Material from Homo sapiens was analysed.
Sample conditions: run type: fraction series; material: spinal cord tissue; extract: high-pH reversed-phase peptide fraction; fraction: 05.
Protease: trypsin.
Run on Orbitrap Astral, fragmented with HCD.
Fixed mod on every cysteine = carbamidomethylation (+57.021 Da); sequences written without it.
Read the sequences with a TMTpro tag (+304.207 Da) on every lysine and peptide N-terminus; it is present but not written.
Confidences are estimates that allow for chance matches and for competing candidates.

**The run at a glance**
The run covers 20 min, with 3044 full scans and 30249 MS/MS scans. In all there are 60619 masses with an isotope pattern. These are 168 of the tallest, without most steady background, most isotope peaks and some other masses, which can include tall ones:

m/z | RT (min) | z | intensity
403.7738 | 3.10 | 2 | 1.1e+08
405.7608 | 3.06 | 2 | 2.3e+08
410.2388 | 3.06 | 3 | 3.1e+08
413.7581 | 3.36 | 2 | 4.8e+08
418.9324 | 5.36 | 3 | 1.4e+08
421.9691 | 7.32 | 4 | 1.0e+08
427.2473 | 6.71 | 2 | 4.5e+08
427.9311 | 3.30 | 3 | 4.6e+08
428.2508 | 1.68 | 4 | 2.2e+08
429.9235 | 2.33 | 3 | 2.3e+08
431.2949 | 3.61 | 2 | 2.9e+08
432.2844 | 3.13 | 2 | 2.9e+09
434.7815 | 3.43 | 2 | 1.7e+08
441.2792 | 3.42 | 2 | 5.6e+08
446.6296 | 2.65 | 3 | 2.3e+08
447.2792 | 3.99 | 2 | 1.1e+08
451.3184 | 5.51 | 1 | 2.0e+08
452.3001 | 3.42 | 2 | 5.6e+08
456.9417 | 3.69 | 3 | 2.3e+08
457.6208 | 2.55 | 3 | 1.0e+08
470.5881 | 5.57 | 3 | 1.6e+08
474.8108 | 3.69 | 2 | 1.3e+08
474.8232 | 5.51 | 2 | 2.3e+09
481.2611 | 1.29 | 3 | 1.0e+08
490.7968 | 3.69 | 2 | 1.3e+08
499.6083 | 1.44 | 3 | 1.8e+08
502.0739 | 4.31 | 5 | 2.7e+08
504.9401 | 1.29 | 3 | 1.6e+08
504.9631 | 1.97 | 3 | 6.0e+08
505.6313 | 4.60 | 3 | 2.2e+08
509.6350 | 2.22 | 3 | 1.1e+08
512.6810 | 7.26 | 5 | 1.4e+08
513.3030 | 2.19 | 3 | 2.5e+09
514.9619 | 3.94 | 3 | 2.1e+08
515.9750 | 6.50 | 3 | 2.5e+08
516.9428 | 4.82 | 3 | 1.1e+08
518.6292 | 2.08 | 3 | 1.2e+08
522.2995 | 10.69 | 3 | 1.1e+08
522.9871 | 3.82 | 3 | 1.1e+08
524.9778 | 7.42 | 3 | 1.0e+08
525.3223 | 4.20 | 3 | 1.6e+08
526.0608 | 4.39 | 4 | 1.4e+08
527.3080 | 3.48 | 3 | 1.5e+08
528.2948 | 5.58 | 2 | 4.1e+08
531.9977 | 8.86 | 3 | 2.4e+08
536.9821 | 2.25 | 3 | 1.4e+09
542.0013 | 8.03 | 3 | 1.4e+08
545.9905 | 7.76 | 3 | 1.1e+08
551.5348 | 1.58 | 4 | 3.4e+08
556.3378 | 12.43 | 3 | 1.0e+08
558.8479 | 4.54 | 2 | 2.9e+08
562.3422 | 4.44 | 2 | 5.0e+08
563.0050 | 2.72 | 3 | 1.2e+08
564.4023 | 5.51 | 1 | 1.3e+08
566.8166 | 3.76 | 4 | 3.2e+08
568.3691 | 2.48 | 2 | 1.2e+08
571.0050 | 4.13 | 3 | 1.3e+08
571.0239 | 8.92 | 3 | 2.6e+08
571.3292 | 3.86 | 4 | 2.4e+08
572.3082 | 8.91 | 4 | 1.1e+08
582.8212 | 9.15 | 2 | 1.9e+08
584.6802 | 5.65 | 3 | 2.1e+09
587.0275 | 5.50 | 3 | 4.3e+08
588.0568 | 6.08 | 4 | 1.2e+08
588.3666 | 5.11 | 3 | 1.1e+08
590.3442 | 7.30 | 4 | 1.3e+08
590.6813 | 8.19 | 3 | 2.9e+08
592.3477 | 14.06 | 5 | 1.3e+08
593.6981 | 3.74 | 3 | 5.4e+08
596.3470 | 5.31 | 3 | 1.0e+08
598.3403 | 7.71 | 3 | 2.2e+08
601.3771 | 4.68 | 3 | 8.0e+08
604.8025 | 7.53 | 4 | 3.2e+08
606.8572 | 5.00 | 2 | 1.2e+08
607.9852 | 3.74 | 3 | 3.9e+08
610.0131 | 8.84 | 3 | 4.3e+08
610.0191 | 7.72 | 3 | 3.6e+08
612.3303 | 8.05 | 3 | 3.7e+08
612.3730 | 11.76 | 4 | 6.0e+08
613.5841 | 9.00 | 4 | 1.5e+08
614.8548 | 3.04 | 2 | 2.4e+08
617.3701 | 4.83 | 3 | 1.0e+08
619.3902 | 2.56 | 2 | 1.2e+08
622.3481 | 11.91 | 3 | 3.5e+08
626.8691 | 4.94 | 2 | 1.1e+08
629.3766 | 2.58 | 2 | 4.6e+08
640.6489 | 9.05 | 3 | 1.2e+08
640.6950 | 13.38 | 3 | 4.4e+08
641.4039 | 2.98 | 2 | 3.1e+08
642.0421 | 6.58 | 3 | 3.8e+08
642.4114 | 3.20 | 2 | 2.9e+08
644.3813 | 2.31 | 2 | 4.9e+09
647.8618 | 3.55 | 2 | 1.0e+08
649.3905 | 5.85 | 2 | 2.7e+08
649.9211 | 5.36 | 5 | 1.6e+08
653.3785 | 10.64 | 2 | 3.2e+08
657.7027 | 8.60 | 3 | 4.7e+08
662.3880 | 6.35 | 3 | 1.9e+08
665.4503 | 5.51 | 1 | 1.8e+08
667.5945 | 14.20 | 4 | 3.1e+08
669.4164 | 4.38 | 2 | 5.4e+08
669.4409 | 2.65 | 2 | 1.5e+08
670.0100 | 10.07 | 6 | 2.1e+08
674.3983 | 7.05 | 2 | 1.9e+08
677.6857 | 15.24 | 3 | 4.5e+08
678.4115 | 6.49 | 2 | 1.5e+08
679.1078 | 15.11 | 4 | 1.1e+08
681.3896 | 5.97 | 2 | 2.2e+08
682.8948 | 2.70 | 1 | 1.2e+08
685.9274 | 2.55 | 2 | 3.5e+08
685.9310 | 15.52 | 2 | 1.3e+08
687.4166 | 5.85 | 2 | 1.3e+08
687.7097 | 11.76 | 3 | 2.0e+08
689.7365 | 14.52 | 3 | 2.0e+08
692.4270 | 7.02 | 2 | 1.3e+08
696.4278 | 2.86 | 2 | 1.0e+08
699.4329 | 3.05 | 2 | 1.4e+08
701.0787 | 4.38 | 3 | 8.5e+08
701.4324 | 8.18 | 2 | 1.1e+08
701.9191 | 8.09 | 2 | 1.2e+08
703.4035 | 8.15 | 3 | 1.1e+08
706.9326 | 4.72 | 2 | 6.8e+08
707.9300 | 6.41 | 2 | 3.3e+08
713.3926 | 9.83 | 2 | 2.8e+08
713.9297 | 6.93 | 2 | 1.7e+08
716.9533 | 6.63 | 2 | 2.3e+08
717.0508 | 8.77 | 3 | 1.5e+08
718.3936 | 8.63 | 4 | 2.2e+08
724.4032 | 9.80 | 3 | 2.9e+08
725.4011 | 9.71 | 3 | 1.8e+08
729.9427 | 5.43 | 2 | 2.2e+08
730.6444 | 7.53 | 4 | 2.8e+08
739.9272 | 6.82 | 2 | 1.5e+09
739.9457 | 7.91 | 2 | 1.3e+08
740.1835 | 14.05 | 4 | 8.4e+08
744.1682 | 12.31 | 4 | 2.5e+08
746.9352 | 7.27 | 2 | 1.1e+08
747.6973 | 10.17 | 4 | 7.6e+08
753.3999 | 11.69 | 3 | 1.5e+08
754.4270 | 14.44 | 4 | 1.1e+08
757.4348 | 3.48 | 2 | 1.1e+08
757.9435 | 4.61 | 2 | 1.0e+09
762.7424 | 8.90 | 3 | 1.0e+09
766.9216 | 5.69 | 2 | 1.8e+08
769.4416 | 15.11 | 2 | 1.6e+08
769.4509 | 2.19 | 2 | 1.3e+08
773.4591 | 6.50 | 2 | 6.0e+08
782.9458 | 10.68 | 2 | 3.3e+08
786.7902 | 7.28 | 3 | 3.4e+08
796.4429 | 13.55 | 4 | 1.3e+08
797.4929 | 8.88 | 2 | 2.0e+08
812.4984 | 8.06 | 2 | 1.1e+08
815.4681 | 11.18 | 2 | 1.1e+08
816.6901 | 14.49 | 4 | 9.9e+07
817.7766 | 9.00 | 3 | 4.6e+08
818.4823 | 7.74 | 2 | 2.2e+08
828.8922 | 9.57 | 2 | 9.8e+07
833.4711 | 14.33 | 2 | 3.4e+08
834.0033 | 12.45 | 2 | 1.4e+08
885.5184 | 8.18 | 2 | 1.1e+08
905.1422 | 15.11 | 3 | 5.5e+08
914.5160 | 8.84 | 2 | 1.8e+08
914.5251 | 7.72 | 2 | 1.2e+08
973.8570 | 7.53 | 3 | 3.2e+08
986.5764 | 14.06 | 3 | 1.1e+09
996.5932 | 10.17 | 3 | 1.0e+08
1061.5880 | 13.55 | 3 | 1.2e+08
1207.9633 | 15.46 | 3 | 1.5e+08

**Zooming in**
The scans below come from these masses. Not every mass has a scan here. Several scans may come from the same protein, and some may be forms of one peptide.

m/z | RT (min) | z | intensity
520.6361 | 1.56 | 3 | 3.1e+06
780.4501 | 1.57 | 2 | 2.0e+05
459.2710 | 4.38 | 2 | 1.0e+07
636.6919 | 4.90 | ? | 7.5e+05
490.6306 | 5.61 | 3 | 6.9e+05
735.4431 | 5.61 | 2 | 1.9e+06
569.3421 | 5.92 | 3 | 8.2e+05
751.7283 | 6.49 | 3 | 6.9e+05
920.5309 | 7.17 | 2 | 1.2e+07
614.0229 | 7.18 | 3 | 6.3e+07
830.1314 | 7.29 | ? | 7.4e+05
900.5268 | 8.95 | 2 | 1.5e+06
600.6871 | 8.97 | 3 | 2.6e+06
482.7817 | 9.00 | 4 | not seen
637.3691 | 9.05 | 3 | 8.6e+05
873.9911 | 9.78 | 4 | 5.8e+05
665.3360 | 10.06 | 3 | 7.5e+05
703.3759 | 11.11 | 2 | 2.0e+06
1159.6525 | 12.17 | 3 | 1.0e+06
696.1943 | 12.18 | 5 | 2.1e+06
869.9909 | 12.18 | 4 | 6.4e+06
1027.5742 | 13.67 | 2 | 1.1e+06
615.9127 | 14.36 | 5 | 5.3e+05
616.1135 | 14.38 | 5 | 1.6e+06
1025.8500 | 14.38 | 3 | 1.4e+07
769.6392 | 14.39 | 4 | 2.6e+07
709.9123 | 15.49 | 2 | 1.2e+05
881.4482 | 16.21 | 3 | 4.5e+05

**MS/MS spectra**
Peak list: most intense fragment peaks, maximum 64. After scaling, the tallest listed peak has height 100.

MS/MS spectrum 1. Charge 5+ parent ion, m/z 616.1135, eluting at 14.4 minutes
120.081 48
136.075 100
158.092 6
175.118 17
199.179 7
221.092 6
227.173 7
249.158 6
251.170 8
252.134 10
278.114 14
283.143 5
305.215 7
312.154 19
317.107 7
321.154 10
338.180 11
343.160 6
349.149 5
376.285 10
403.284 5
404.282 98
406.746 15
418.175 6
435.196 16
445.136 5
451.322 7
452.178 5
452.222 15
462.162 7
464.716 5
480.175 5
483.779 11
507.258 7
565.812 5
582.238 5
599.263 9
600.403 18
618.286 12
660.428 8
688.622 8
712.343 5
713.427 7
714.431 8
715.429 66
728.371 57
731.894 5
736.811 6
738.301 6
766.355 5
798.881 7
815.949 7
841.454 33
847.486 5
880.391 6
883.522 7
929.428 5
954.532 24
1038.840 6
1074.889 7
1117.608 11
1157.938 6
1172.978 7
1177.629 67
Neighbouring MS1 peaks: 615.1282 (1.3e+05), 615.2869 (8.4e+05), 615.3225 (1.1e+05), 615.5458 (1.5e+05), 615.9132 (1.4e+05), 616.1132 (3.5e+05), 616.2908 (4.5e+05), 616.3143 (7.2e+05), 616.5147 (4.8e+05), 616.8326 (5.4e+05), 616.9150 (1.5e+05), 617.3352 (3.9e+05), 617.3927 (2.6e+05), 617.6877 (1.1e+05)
Proposed sequence: VPVDPATYGQFYGGDSYIILYNYR as its M+1 isotope
Posterior probability: 99%
Other possibilities: none
Protein: Gelsolin (GSN, P06396)
Matched peaks:
| m/z | ion |
|---|---|
| 120.081 | F immonium |
| 136.075 | Y immonium |
| 158.092 | y1-NH3 |
| 175.118 | y1 |
| 199.179 | internal II-CO |
| 221.092 | internal YG |
| 227.173 | internal II |
| 278.114 | internal YN |
| 305.215 | cleaved tag |
| 312.154 | internal PVD |
| 317.107 | internal GGDS |
| 321.154 | y2-NH3 |
| 338.180 | y2 |
| 349.149 | internal YGQ |
| 376.285 | a1 |
| 404.282 | b1 |
| 435.196 | y3-NH3 |
| 452.222 | y3 |
| 600.403 | b3 |
| 618.286 | internal PATYGQ |
| 715.429 | b4 |
| 728.371 | y5 |
| 798.881 | y13(2+) |
| 841.454 | y6 |
| 883.522 | b6 |
| 954.532 | y7 |
| 1117.608 | y8 |

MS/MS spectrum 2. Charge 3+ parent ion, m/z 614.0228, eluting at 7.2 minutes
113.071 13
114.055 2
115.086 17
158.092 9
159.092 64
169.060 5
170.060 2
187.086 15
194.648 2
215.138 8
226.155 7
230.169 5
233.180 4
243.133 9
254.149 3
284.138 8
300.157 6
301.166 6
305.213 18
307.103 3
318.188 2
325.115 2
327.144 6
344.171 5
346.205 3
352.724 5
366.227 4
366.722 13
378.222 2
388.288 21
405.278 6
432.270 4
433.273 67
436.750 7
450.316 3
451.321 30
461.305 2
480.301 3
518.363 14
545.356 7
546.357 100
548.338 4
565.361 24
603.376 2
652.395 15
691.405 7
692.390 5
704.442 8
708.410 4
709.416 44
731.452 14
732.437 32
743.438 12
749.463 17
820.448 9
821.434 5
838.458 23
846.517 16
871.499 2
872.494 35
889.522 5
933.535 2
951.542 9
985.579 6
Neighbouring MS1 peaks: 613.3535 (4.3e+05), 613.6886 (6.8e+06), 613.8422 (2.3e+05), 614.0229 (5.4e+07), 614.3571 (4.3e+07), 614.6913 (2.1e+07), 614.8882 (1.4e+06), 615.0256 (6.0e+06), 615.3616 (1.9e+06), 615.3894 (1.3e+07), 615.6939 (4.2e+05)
Proposed sequence: Q[Deamidated]IWRIEGSNK
Posterior probability: 50%
Other possibilities: QIWRIEGSNK as its M+1 isotope, probability 40%
Protein: Gelsolin (GSN, P06396)
Matched peaks for the first candidate:
| m/z | ion |
|---|---|
| 159.092 | W immonium |
| 300.157 | internal IEG |
| 305.213 | cleaved tag |
| 318.188 | y3-NH3(2+) |
| 346.205 | y4-H2O(2+) |
| 436.750 | b4-NH3(2+) |
| 451.321 | y1 |
| 548.338 | y2-NH3 |
| 565.361 | y2 |
| 652.395 | y3 |
| 691.405 | y4-H2O |
| 692.390 | y4-NH3 |
| 709.416 | y4 |
| 820.448 | y5-H2O |
| 821.434 | y5-NH3 |
| 838.458 | y5 |
| 872.494 | b4-NH3 |
| 889.522 | b4 |
| 933.535 | y6-H2O |
| 951.542 | y6 |
| 985.579 | b5-NH3 |

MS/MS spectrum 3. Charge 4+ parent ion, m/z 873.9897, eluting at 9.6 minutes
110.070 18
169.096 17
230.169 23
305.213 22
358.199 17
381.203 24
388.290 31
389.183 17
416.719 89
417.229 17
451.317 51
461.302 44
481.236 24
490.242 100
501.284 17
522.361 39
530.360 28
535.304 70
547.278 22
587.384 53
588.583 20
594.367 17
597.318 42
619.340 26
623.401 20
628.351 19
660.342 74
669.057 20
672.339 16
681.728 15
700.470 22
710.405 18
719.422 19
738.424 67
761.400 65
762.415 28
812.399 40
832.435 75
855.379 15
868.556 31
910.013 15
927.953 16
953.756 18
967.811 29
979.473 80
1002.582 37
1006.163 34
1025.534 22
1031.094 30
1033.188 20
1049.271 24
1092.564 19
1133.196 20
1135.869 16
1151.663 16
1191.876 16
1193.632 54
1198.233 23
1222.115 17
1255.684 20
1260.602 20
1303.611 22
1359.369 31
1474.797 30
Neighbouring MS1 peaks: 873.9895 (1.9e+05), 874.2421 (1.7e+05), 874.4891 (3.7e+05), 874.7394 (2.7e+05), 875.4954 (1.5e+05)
Proposed sequence: TEPEAM[Oxidation]LQVLGPKPALPAGTEDTAK
Posterior probability: 99%
Other possibilities: none
Protein: Gelsolin (GSN, P06396)
Matched peaks:
| m/z | ion |
|---|---|
| 305.213 | cleaved tag |
| 389.183 | internal M[Oxidation]LQ |
| 451.317 | y1 |
| 522.361 | y2 |
| 535.304 | b2 |
| 587.384 | internal GPK |
| 597.318 | y9(2+) |
| 623.401 | y3 |
| 700.470 | internal LGPK |
| 738.424 | y4 |
| 761.400 | b4 |
| 832.435 | b5 |
| 979.473 | b6 |
| 1002.582 | y14(2+) |
| 1025.534 | y7 |
| 1031.094 | y15(2+) |
| 1092.564 | b7 |
| 1193.632 | y9 |
| 1255.684 | b9-CH4SO |
| 1474.797 | y12 |

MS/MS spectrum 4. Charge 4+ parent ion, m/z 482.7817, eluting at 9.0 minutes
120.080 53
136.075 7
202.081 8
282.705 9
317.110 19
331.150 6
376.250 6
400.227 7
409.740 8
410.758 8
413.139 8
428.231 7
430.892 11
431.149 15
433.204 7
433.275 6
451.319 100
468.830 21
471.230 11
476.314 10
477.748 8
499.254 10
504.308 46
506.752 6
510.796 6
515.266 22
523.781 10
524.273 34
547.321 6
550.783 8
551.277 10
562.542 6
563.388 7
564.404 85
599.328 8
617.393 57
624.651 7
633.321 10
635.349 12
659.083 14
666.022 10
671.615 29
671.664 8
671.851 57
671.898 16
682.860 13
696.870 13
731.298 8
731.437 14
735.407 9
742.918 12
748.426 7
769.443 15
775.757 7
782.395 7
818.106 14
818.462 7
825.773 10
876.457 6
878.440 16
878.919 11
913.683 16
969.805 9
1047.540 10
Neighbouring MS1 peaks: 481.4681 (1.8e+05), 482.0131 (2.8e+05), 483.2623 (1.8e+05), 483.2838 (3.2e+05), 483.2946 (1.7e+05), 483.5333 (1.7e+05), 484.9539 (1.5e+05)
Proposed sequence: AGALNSNDAFVLK
Posterior probability: 99%
Other possibilities: none
Protein: Gelsolin (GSN, P06396)
Matched peaks:
| m/z | ion |
|---|---|
| 120.080 | F immonium |
| 202.081 | internal NS |
| 282.705 | y2(2+) |
| 317.110 | internal SND |
| 376.250 | b1 |
| 431.149 | internal NSND |
| 433.275 | b2 |
| 451.319 | y1 |
| 476.314 | a3 |
| 504.308 | b3 |
| 547.321 | y7-NH3(2+) |
| 564.404 | y2 |
| 617.393 | b4 |
| 731.437 | b5 |
| 748.426 | y11(2+) |
| 818.462 | b6 |
| 1047.540 | b8 |

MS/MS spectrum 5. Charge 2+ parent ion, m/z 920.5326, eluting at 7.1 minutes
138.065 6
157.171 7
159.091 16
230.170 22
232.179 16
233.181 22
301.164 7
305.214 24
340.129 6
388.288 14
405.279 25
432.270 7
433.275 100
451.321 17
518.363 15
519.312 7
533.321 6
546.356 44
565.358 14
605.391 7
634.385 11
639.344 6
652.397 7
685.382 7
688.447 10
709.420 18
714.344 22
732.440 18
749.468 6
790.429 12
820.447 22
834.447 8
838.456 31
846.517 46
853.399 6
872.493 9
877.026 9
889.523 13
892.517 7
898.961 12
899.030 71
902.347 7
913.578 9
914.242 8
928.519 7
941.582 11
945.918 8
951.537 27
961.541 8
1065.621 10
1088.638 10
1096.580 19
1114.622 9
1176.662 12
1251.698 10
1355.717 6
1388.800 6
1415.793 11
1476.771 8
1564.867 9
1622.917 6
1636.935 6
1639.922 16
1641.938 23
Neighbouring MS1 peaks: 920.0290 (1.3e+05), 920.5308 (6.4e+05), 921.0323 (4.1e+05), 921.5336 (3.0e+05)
Proposed sequence: QIWRIEGSNK as its M+1 isotope
Posterior probability: 70%
Other possibilities: Q[Deamidated]IWRIEGSNK, probability 20%
Protein: Gelsolin (GSN, P06396)
Matched peaks for the first candidate:
| m/z | ion |
|---|---|
| 159.091 | W immonium |
| 305.214 | cleaved tag |
| 405.279 | a1 |
| 433.275 | b1 |
| 451.321 | y1 |
| 518.363 | a2 |
| 546.356 | b2 |
| 565.358 | y2 |
| 634.385 | y3-H2O |
| 652.397 | y3 |
| 709.420 | y4 |
| 732.440 | b3 |
| 820.447 | y5-H2O |
| 838.456 | y5 |
| 951.537 | y6 |
| 1388.800 | y9-H2O |

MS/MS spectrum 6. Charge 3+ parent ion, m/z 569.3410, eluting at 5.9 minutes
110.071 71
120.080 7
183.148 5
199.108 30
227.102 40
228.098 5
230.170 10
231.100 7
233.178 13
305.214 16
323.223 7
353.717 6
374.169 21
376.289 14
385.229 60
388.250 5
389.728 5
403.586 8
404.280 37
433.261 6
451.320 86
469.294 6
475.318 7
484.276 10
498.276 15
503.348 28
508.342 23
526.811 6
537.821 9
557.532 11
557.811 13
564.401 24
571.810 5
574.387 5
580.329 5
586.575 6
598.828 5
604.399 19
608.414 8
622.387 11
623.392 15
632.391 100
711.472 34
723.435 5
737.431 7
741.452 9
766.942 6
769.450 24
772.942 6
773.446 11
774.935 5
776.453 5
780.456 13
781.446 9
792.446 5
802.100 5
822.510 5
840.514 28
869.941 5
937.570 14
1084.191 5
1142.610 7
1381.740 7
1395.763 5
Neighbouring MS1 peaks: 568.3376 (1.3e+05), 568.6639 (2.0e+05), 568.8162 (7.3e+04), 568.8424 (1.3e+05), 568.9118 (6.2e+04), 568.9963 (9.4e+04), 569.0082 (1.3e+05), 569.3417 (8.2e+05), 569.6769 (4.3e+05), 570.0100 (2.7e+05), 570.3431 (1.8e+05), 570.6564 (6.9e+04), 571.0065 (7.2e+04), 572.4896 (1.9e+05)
Proposed sequence: VVEHPEFLK
Posterior probability: 99%
Other possibilities: none
Protein: Gelsolin (GSN, P06396)
Matched peaks:
| m/z | ion |
|---|---|
| 110.071 | H immonium |
| 120.080 | F immonium |
| 199.108 | internal PE-CO |
| 227.102 | internal PE |
| 305.214 | cleaved tag |
| 374.169 | internal PEF |
| 376.289 | a1 |
| 385.229 | b4(2+) |
| 404.280 | b1 |
| 451.320 | y1 |
| 469.294 | y5(2+) |
| 498.276 | b6(2+) |
| 503.348 | b2 |
| 537.821 | y6(2+) |
| 564.401 | y2 |
| 571.810 | b7(2+) |
| 604.399 | a3 |
| 632.391 | b3 |
| 711.472 | y3 |
| 741.452 | a4 |
| 769.450 | b4 |
| 822.510 | y4-H2O |
| 840.514 | y4 |
| 937.570 | y5 |
| 1142.610 | b7 |

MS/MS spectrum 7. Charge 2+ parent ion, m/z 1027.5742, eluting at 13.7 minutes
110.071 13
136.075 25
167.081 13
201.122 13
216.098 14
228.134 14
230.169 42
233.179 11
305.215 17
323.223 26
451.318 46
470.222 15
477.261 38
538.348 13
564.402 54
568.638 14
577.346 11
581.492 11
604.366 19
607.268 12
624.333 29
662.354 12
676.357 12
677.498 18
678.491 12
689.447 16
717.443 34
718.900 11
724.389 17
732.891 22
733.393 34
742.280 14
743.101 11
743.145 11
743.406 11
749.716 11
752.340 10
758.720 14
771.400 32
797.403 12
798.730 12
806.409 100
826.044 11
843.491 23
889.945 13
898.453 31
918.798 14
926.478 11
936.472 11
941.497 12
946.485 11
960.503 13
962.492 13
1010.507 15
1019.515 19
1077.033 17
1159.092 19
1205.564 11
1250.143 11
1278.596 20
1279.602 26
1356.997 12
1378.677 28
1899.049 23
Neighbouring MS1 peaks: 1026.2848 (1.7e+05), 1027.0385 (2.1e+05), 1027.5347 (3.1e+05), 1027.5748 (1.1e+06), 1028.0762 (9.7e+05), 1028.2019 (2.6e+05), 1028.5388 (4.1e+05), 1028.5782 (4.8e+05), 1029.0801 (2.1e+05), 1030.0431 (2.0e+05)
Proposed sequence: GDFFTGDAYVILK
Posterior probability: 99%
Other possibilities: none
Protein: Gelsolin (GSN, P06396)
Matched peaks:
| m/z | ion |
|---|---|
| 136.075 | Y immonium |
| 305.215 | cleaved tag |
| 451.318 | y1 |
| 477.261 | b2 |
| 564.402 | y2 |
| 624.333 | b3 |
| 677.498 | y3 |
| 743.406 | a4 |
| 771.400 | b4 |
| 1278.596 | b9 |
| 1279.602 | b9 13C |

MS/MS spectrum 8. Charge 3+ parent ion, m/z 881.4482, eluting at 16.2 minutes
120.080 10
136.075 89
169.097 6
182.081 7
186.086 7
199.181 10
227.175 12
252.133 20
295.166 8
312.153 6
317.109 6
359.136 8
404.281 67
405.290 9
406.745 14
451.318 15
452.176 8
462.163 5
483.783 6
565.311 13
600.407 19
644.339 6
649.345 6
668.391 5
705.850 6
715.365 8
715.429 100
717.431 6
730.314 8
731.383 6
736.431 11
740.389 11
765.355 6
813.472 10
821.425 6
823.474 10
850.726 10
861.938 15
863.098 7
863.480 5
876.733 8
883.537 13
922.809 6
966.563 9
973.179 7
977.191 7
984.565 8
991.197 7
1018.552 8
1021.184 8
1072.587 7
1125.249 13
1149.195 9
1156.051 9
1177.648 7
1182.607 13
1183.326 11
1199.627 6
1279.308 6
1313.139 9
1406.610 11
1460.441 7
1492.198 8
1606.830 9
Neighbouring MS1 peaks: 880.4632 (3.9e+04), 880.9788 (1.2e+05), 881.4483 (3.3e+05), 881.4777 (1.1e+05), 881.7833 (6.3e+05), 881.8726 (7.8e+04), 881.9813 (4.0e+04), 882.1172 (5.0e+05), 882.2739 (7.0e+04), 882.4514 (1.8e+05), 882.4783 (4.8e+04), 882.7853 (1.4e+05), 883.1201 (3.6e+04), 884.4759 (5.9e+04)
Proposed sequence: VPVDPATYGQFYGGDSYIILY
Posterior probability: 90%
Other possibilities: none
Protein: Gelsolin (GSN, P06396)
Matched peaks:
| m/z | ion |
|---|---|
| 120.080 | F immonium |
| 136.075 | Y immonium |
| 169.097 | internal PA |
| 182.081 | y1 |
| 186.086 | internal GQ |
| 199.181 | internal II-CO |
| 227.175 | internal II |
| 295.166 | y2 |
| 312.153 | internal PVD |
| 317.109 | internal GGDS |
| 404.281 | b1 |
| 600.407 | b3 |
| 715.429 | b4 |
| 966.563 | b7-H2O |
| 984.565 | b7 |

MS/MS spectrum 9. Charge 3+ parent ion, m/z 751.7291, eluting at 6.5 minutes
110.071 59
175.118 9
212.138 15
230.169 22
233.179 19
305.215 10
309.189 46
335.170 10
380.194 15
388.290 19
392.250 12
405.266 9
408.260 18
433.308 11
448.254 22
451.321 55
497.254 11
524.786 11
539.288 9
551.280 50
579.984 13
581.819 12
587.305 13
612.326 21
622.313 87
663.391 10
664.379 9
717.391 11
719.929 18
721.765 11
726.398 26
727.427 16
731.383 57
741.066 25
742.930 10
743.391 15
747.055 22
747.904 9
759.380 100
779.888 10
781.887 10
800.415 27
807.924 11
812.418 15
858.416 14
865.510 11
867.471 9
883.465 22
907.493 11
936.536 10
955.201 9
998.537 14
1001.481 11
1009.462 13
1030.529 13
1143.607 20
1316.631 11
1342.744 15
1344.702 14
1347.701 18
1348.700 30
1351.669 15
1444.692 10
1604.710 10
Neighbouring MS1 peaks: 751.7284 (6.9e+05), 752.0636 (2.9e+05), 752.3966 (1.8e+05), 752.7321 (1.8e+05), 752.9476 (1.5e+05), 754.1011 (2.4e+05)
Proposed sequence: MDAHPPRLFACSN[Deamidated]K
Posterior probability: 60%
Other possibilities: MDAHPPRLFACSNK as its M+1 isotope, probability 30%
Protein: Gelsolin (GSN, P06396)
Matched peaks for the first candidate:
| m/z | ion |
|---|---|
| 110.071 | H immonium |
| 305.215 | cleaved tag |
| 380.194 | b4(2+) |
| 408.260 | a1 |
| 433.308 | y1-H2O |
| 451.321 | y1 |
| 551.280 | b2 |
| 622.313 | b3 |
| 731.383 | a4 |
| 747.904 | y10(2+) |
| 759.380 | b4 |
| 807.924 | y11-NH3(2+) |

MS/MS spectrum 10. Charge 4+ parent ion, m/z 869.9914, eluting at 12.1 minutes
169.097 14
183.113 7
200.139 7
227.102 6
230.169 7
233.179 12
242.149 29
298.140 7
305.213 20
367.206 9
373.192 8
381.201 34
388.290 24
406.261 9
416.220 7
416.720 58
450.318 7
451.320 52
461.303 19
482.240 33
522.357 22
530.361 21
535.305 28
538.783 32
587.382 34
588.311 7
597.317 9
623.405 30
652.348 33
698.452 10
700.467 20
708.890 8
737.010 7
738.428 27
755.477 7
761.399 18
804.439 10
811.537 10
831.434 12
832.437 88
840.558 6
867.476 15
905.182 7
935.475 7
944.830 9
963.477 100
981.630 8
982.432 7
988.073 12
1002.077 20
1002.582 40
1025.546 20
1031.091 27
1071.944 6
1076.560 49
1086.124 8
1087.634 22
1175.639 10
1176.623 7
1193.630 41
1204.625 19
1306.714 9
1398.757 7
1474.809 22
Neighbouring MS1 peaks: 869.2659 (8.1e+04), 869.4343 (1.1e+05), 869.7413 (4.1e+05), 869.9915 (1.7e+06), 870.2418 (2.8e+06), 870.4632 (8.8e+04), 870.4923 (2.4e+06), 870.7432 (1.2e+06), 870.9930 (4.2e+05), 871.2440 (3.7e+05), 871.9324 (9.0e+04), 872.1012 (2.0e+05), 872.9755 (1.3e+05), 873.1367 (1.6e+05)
Relative to scan 3, the neutral mass is about 15.99 Da lighter. Recurring here: that scan's y3, y4, y7, y9, y9(2+), y12, y14(2+) and y15(2+). Moved by the same mass: that scan's b6 to 963.477, b7 to 1076.560.
Proposed sequence: TEPEAMLQVLGPKPALPAGTEDTAK
Posterior probability: 99%
Other possibilities: none
Protein: Gelsolin (GSN, P06396)
Matched peaks:
| m/z | ion |
|---|---|
| 169.097 | internal PA |
| 227.102 | internal EP |
| 242.149 | internal LQ |
| 298.140 | internal PEA |
| 305.213 | cleaved tag |
| 373.192 | internal MLQ |
| 406.261 | b1 |
| 451.320 | y1 |
| 522.357 | y2 |
| 530.361 | internal PK |
| 535.305 | b2 |
| 587.382 | internal GPK |
| 588.311 | y9-H2O(2+) |
| 597.317 | y9(2+) |
| 623.405 | y3 |
| 698.452 | internal PKPA |
| 700.467 | internal LGPK |
| 738.428 | y4 |
| 761.399 | b4 |
| 804.439 | a5 |
| 811.537 | internal PKPAL |
| 832.437 | b5 |
| 867.476 | y5 |
| 935.475 | a6 |
| 963.477 | b6 |
| 1002.077 | b13(2+) |
| 1002.582 | y14(2+) |
| 1025.546 | y7 |
| 1031.091 | y15(2+) |
| 1076.560 | b7 |
| 1086.124 | b15(2+) |
| 1087.634 | y16(2+) |
| 1176.623 | a8 |
| 1193.630 | y9 |
| 1204.625 | b8 |
| 1306.714 | y10 |
| 1398.757 | b10-H2O |
| 1474.809 | y12 |

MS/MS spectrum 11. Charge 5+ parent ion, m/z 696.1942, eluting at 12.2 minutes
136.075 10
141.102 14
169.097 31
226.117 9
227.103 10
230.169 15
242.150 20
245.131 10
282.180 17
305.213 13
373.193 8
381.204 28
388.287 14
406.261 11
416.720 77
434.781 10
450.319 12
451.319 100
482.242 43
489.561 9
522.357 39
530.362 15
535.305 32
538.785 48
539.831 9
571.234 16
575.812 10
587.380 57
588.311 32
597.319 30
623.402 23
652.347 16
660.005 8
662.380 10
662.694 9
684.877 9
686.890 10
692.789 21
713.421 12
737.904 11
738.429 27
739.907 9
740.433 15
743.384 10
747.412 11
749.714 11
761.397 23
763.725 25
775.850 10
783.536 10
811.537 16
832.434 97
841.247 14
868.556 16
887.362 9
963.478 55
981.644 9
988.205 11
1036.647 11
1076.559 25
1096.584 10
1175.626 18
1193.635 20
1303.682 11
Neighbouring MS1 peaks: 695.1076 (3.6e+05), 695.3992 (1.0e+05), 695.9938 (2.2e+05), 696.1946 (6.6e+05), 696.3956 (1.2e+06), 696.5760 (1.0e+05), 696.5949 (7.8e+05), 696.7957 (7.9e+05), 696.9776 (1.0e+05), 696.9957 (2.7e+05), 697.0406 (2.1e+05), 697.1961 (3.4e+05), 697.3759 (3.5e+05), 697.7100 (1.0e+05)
Same neutral mass as scan 10, at another charge and at about the same time. Shared peaks include scan 10's b6, b7, y1, y2, y3, y4, y9 and y9(2+).
Proposed sequence: TEPEAMLQVLGPKPALPAGTEDTAK
Posterior probability: 95%
Other possibilities: none
Protein: Gelsolin (GSN, P06396)
Matched peaks:
| m/z | ion |
|---|---|
| 141.102 | internal PA-CO |
| 169.097 | internal PA |
| 226.117 | internal PAG |
| 227.103 | internal EP |
| 242.150 | internal LQ |
| 245.131 | internal ML |
| 282.180 | internal PAL |
| 305.213 | cleaved tag |
| 406.261 | b1 |
| 451.319 | y1 |
| 522.357 | y2 |
| 530.362 | internal PK |
| 535.305 | b2 |
| 571.234 | internal PAGTED |
| 587.380 | internal GPK |
| 588.311 | y9-H2O(2+) |
| 597.319 | y9(2+) |
| 623.402 | y3 |
| 692.789 | prec-NH3(5+) |
| 737.904 | y12(2+) |
| 738.429 | y4 |
| 743.384 | b4-H2O |
| 761.397 | b4 |
| 811.537 | internal PKPAL |
| 832.434 | b5 |
| 963.478 | b6 |
| 1076.559 | b7 |
| 1096.584 | y8 |
| 1175.626 | y9-H2O |
| 1193.635 | y9 |
| 1303.682 | b9 |

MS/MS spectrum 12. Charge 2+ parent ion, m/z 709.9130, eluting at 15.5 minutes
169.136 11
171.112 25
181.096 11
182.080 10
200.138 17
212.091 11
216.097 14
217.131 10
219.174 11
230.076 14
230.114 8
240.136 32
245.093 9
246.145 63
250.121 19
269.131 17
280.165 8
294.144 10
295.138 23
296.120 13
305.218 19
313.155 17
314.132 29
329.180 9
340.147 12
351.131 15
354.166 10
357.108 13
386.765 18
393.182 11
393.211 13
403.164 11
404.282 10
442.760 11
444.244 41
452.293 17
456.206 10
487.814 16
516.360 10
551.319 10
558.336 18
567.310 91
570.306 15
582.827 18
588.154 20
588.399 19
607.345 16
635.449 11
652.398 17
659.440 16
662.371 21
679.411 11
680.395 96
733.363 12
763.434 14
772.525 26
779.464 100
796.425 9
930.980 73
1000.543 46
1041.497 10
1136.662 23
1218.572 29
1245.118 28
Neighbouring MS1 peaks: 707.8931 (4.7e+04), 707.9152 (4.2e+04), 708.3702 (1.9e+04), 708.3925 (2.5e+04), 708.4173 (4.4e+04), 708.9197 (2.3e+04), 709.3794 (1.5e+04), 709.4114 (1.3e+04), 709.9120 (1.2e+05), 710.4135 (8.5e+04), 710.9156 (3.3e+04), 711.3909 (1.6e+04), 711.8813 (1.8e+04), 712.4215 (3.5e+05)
Proposed sequence: FDLVPVPTNL
Posterior probability: 98%
Other possibilities: none
Protein: Gelsolin (GSN, P06396)
Matched peaks:
| m/z | ion |
|---|---|
| 246.145 | y2 |
| 305.218 | cleaved tag |
| 329.180 | y3-H2O |
| 444.244 | y4 |
| 567.310 | b2 |
| 652.398 | a3 |
| 680.395 | b3 |
| 779.464 | b4 |

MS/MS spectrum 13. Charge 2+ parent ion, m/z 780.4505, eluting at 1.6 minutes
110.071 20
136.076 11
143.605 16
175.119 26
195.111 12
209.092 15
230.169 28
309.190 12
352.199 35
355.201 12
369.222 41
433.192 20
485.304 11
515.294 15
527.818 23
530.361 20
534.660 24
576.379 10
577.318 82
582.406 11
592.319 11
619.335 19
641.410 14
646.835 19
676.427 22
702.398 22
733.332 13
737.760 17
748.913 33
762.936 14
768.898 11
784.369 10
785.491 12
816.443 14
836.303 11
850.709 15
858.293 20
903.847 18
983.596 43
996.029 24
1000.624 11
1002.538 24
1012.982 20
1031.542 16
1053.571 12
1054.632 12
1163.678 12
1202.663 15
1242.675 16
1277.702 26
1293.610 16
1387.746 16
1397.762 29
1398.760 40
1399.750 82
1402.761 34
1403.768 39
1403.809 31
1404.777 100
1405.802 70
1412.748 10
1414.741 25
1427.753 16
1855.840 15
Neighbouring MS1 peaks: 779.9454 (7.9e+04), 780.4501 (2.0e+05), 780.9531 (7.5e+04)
Proposed sequence: KMDAHPPR
Posterior probability: 90%
Other possibilities: none
Protein: Gelsolin (GSN, P06396)
Matched peaks:
| m/z | ion |
|---|---|
| 110.071 | H immonium |
| 175.119 | y1 |
| 352.199 | y3-NH3 |
| 369.222 | y3 |
| 527.818 | b4(2+) |
| 577.318 | y5 |
| 983.596 | b3 |
| 1054.632 | b4 |

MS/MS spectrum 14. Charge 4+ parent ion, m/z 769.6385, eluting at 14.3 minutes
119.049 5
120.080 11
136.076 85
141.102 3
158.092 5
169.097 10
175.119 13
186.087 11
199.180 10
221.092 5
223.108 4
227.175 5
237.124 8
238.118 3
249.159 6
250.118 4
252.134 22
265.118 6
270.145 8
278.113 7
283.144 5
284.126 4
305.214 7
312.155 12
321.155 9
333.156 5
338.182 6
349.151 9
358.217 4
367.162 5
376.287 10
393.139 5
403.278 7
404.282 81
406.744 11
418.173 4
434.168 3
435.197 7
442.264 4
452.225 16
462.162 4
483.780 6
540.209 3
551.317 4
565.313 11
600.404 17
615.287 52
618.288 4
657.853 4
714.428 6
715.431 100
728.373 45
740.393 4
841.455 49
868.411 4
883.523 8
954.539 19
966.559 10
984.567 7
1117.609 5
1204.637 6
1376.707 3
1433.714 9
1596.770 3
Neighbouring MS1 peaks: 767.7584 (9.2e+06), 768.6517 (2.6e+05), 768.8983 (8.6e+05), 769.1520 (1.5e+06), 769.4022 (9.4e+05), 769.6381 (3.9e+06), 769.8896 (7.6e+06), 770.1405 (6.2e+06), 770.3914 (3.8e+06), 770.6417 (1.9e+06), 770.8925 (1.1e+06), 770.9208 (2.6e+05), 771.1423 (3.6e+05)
Compared with scan 8, this peptide measures about 433.20 Da heavier. Shared peaks include that scan's b1, b3, b4 and b7. Moved by the same mass: scan 8's y1 to 615.287 (y4 here), y2 to 728.373 (y5 here).
Proposed sequence: VPVDPATYGQFYGGDSYIILYNYR
Posterior probability: 99%
Other possibilities: none
Protein: Gelsolin (GSN, P06396)
Matched peaks:
| m/z | ion |
|---|---|
| 120.080 | F immonium |
| 136.076 | Y immonium |
| 141.102 | internal PA-CO |
| 158.092 | y1-NH3 |
| 169.097 | internal PA |
| 175.119 | y1 |
| 186.087 | internal GQ |
| 199.180 | internal II-CO |
| 221.092 | internal YG |
| 227.175 | internal II |
| 237.124 | internal TY-CO |
| 250.118 | internal YN-CO |
| 252.134 | internal PAT-H2O |
| 265.118 | internal TY |
| 270.145 | internal PAT |
| 278.113 | internal YN |
| 284.126 | internal DPA |
| 305.214 | cleaved tag |
| 312.155 | internal PVD |
| 321.155 | y2-NH3 |
| 333.156 | internal GQF |
| 338.182 | y2 |
| 349.151 | internal YGQ |
| 376.287 | a1 |
| 393.139 | internal YGGD |
| 404.282 | b1 |
| 435.197 | y3-NH3 |
| 452.225 | y3 |
| 600.404 | b3 |
| 615.287 | y4 |
| 618.288 | internal PATYGQ |
| 715.431 | b4 |
| 728.373 | y5 |
| 841.455 | y6 |
| 883.523 | b6 |
| 954.539 | y7 |
| 966.559 | b7-H2O |
| 984.567 | b7 |
| 1117.609 | y8 |
| 1433.714 | y12 |
| 1596.770 | y13 |

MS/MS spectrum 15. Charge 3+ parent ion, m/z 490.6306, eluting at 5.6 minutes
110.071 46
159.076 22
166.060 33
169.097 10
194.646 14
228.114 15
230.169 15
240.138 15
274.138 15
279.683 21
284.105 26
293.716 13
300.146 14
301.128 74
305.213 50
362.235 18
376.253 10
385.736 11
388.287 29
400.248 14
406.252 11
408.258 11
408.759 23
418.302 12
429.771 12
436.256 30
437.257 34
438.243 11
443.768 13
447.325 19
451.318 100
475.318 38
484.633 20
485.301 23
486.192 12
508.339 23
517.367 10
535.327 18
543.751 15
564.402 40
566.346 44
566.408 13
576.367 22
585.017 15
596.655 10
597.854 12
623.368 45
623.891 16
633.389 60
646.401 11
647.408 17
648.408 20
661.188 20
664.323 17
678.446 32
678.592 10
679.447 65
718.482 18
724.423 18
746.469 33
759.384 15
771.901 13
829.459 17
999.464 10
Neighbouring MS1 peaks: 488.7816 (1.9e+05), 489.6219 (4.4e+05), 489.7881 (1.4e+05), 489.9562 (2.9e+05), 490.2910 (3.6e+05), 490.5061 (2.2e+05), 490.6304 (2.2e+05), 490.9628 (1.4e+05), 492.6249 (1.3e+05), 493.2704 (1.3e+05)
Proposed sequence: GLTGLTGDK
Posterior probability: 99%
Other possibilities: none
Protein: Collagen alpha-1(XVI) chain (COL16A1, Q07092)
Matched peaks:
| m/z | ion |
|---|---|
| 305.213 | cleaved tag |
| 362.235 | b1 |
| 447.325 | a2 |
| 451.318 | y1 |
| 475.318 | b2 |
| 484.633 | prec-H2O(3+) |
| 566.346 | y2 |
| 576.367 | b3 |
| 623.368 | y3 |
| 633.389 | b4 |
| 718.482 | a5 |
| 724.423 | y4 |
| 746.469 | b5 |

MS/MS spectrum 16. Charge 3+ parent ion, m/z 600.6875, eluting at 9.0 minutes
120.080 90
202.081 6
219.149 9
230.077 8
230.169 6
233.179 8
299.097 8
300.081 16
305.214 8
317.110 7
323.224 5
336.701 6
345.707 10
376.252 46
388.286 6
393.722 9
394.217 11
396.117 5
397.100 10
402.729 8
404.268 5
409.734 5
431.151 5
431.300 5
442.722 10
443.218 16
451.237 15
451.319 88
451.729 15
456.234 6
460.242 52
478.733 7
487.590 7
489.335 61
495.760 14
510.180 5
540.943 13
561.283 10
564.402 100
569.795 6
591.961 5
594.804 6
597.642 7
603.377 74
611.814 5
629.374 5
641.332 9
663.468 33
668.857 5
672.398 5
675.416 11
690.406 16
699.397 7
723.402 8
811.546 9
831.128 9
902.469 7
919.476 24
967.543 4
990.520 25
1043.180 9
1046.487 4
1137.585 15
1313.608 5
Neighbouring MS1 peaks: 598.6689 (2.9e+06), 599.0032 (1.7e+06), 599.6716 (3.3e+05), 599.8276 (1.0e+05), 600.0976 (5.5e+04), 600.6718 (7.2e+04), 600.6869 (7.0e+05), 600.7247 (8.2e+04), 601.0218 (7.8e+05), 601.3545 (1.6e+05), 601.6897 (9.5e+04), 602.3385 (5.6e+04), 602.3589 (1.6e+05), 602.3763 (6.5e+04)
Relative to scan 4, this peptide measures about 128.06 Da lighter. Recurring here: that scan's b1, y1 and y2. Moved by the same mass: that scan's b4 to 489.335 (b2 here), b5 to 603.377 (b3 here), b6 to 690.406 (b4 here), b8 to 919.476 (b6 here).
Proposed sequence: ALNSNDAFVLK
Posterior probability: 99%
Other possibilities: none
Protein: Gelsolin (GSN, P06396)
Matched peaks:
| m/z | ion |
|---|---|
| 120.080 | F immonium |
| 202.081 | internal NS |
| 230.077 | internal ND |
| 299.097 | internal SND-H2O |
| 305.214 | cleaved tag |
| 317.110 | internal SND |
| 376.252 | b1 |
| 431.151 | internal NSND |
| 451.319 | y1 |
| 489.335 | b2 |
| 564.402 | y2 |
| 603.377 | b3 |
| 663.468 | y3 |
| 672.398 | b4-H2O |
| 690.406 | b4 |
| 919.476 | b6 |
| 990.520 | b7 |
| 1137.585 | b8 |

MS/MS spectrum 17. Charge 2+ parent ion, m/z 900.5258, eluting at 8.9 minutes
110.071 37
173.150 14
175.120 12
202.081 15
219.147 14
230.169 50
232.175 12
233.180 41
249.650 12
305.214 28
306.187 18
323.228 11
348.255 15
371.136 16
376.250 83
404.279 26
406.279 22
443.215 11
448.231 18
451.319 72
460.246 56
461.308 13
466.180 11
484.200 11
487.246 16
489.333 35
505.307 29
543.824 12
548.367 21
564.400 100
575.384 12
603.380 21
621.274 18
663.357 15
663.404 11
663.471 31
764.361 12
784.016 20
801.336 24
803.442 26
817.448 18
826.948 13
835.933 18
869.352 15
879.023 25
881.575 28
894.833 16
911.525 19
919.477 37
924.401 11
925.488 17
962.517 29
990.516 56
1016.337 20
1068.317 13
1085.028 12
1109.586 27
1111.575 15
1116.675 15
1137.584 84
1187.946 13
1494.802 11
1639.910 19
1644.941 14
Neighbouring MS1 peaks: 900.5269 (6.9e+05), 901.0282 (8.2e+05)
The same neutral mass as scan 16, at another charge and at about the same time. The peaks in common include that scan's b2, b3, b6, b7, b8, y1, y2 and y3.
Proposed sequence: ALNSNDAFVLK
Posterior probability: 99%
Other possibilities: none
Protein: Gelsolin (GSN, P06396)
Matched peaks:
| m/z | ion |
|---|---|
| 305.214 | cleaved tag |
| 348.255 | a1 |
| 376.250 | b1 |
| 451.319 | y1 |
| 489.333 | b2 |
| 564.400 | y2 |
| 575.384 | a3 |
| 603.380 | b3 |
| 663.471 | y3 |
| 881.575 | y5 |
| 919.477 | b6 |
| 962.517 | a7 |
| 990.516 | b7 |
| 1109.586 | a8 |
| 1137.584 | b8 |

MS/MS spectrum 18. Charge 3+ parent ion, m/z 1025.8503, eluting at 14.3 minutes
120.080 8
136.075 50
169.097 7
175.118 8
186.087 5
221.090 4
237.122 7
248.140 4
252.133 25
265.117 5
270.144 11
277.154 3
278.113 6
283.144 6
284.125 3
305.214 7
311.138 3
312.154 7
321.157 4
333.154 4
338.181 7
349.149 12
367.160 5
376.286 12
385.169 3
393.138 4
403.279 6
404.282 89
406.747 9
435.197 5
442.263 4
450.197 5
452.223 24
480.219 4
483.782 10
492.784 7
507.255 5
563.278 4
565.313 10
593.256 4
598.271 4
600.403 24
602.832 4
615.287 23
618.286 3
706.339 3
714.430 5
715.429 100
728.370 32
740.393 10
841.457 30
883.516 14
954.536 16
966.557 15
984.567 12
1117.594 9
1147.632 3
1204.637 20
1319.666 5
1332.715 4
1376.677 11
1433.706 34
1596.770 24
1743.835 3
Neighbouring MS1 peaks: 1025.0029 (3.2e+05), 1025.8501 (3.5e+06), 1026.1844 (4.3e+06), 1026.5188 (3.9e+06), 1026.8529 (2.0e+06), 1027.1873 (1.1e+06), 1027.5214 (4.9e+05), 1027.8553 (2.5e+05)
The same neutral mass as scan 14, in a different charge state and at about the same time. Recurring here: that scan's y3, y4, y5, y6, y7, y8, y12 and y13.
Proposed sequence: VPVDPATYGQFYGGDSYIILYNYR
Posterior probability: 99%
Other possibilities: none
Protein: Gelsolin (GSN, P06396)
Matched peaks:
| m/z | ion |
|---|---|
| 120.080 | F immonium |
| 136.075 | Y immonium |
| 169.097 | internal PA |
| 175.118 | y1 |
| 186.087 | internal GQ |
| 221.090 | internal YG |
| 237.122 | internal TY-CO |
| 252.133 | internal PAT-H2O |
| 265.117 | internal TY |
| 270.144 | internal PAT |
| 277.154 | internal YI |
| 278.113 | internal YN |
| 283.144 | internal FY-CO |
| 284.125 | internal DPA |
| 305.214 | cleaved tag |
| 311.138 | internal FY |
| 312.154 | internal PVD |
| 321.157 | y2-NH3 |
| 333.154 | internal GQF |
| 338.181 | y2 |
| 349.149 | internal YGQ |
| 376.286 | a1 |
| 385.169 | internal DPAT |
| 393.138 | internal YGGD |
| 404.282 | b1 |
| 435.197 | y3-NH3 |
| 450.197 | internal TYGQ |
| 452.223 | y3 |
| 600.403 | b3 |
| 615.287 | y4 |
| 618.286 | internal PATYGQ |
| 715.429 | b4 |
| 728.370 | y5 |
| 841.457 | y6 |
| 883.516 | b6 |
| 954.536 | y7 |
| 966.557 | b7-H2O |
| 984.567 | b7 |
| 1117.594 | y8 |
| 1147.632 | b8 |
| 1204.637 | b9 |
| 1319.666 | y10 |
| 1332.715 | b10 |
| 1376.677 | y11 |
| 1433.706 | y12 |
| 1596.770 | y13 |
| 1743.835 | y14 |

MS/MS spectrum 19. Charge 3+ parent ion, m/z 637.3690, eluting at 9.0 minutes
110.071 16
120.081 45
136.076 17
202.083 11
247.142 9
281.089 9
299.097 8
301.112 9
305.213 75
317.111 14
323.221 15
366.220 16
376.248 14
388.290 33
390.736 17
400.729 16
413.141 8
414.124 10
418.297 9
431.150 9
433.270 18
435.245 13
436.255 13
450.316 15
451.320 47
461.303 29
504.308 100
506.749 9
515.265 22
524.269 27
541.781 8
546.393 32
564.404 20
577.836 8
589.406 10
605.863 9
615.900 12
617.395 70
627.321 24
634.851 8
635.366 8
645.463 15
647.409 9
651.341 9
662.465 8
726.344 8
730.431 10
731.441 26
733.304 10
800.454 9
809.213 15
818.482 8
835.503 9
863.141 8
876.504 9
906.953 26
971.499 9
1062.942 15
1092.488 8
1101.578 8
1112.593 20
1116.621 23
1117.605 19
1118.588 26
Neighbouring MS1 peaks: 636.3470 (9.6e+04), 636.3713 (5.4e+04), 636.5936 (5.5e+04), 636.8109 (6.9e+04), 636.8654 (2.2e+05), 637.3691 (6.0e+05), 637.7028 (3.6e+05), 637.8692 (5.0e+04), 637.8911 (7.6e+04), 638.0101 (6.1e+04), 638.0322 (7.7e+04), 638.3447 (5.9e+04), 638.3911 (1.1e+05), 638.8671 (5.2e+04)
Proposed sequence: no confident match

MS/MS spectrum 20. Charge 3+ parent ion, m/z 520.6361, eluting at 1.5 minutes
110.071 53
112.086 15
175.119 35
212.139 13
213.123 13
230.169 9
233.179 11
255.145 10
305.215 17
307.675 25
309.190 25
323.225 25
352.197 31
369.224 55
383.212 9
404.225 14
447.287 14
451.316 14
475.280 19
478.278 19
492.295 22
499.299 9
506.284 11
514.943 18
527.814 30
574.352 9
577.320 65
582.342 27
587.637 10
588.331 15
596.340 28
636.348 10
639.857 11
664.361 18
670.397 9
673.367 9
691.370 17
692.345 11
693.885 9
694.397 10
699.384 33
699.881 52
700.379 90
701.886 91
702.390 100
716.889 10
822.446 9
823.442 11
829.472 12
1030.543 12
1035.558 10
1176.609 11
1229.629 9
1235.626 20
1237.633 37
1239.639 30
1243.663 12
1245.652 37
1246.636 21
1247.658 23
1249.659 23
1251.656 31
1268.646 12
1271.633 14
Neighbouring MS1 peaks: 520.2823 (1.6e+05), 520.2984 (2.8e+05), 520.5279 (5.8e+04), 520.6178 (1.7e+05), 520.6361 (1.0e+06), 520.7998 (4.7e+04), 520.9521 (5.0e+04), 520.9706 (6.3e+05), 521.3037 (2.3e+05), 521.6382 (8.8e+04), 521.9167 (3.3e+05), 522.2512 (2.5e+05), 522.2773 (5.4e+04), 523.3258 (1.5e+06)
The same neutral mass as scan 13, at another charge and at about the same time. Shared peaks include that scan's b4(2+), y1, y3 and y5.
Proposed sequence: KMDAHPPR
Posterior probability: 99%
Other possibilities: none
Protein: Gelsolin (GSN, P06396)
Matched peaks:
| m/z | ion |
|---|---|
| 110.071 | H immonium |
| 112.086 | R-NH3 immonium |
| 175.119 | y1 |
| 255.145 | y2-NH3 |
| 305.215 | cleaved tag |
| 352.197 | y3-NH3 |
| 369.224 | y3 |
| 492.295 | b3(2+) |
| 506.284 | y4 |
| 527.814 | b4(2+) |
| 577.320 | y5 |
| 596.340 | b5(2+) |
| 692.345 | y6 |

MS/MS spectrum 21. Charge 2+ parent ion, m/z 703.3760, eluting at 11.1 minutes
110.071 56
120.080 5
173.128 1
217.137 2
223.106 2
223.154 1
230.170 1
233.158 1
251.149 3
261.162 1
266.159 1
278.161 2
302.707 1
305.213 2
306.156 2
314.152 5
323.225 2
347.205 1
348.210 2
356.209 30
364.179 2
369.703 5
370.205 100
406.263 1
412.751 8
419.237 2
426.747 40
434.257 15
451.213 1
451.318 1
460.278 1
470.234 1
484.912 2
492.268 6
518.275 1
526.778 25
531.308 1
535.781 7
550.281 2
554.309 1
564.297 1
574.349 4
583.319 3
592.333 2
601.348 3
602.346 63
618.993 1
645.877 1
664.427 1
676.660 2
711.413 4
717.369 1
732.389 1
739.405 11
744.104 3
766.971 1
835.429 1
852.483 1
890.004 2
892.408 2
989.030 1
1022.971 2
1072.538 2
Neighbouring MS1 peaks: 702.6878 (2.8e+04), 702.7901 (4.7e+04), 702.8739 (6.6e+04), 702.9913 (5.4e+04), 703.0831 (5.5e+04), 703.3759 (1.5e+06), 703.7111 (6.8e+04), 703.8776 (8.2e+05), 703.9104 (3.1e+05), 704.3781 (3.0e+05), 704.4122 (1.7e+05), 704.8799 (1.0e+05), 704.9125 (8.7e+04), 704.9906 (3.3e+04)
Proposed sequence: EPAHLMSLFG
Posterior probability: 99%
Other possibilities: none
Protein: Gelsolin (GSN, P06396)
Matched peaks:
| m/z | ion |
|---|---|
| 110.071 | H immonium |
| 120.080 | F immonium |
| 223.106 | y2 |
| 223.154 | internal HL-CO |
| 251.149 | internal HL |
| 261.162 | internal LF |
| 305.213 | cleaved tag |
| 306.156 | internal PAH |
| 406.263 | a1 |
| 419.237 | internal PAHL |
| 426.747 | b5(2+) |
| 434.257 | b1 |
| 492.268 | b6(2+) |
| 526.778 | b7-H2O(2+) |
| 531.308 | b2 |
| 535.781 | b7(2+) |
| 550.281 | internal PAHLM |
| 574.349 | a3 |
| 583.319 | b8-H2O(2+) |
| 592.333 | b8(2+) |
| 602.346 | b3 |
| 711.413 | a4 |
| 739.405 | b4 |
| 852.483 | b5 |

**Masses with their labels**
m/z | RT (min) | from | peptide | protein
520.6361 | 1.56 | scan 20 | KMDAHPPR | GSN
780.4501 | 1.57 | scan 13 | KMDAHPPR | GSN
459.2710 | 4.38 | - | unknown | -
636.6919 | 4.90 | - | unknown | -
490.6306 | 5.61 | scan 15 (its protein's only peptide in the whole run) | GLTGLTGDK | COL16A1 (rests on one peptide)
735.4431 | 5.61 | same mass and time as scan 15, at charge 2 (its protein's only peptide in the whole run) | GLTGLTGDK | COL16A1 (rests on one peptide)
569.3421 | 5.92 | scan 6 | VVEHPEFLK | GSN
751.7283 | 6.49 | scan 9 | MDAHPPRLFACSN[Deamidated]K (uncertain) | GSN
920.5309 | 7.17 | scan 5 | QIWRIEGSNK as its M+1 isotope (uncertain) | GSN
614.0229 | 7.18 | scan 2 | Q[Deamidated]IWRIEGSNK (uncertain) | GSN
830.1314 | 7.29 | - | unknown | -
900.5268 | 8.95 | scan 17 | ALNSNDAFVLK | GSN
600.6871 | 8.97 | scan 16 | ALNSNDAFVLK | GSN
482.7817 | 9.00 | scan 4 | AGALNSNDAFVLK | GSN
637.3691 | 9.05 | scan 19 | unknown | -
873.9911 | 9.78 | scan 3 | TEPEAM[Oxidation]LQVLGPKPALPAGTEDTAK | GSN
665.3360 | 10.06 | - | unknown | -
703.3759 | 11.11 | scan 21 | EPAHLMSLFG | GSN
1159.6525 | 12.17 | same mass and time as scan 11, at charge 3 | TEPEAMLQVLGPKPALPAGTEDTAK | GSN
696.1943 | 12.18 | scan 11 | TEPEAMLQVLGPKPALPAGTEDTAK | GSN
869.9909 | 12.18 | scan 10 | TEPEAMLQVLGPKPALPAGTEDTAK | GSN
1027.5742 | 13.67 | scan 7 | GDFFTGDAYVILK | GSN
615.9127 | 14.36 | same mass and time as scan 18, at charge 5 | VPVDPATYGQFYGGDSYIILYNYR | GSN
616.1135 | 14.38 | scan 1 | VPVDPATYGQFYGGDSYIILYNYR as its M+1 isotope | GSN
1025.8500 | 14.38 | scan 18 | VPVDPATYGQFYGGDSYIILYNYR | GSN
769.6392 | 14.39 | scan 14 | VPVDPATYGQFYGGDSYIILYNYR | GSN
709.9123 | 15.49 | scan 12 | FDLVPVPTNL | GSN
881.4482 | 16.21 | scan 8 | VPVDPATYGQFYGGDSYIILY | GSN

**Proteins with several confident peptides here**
- Scans 1, 2, 3, 4, 5, 6, 7, 8, 9, 10, 11, 12, 13, 14, 16, 17, 18, 20 and 21: 12 peptides of Gelsolin (GSN, P06396). These scans cover residues 53-61, 76-85, 87-99, 265-289, 448-481, 531-540, 585-597 and 661-675 of its 782 residues.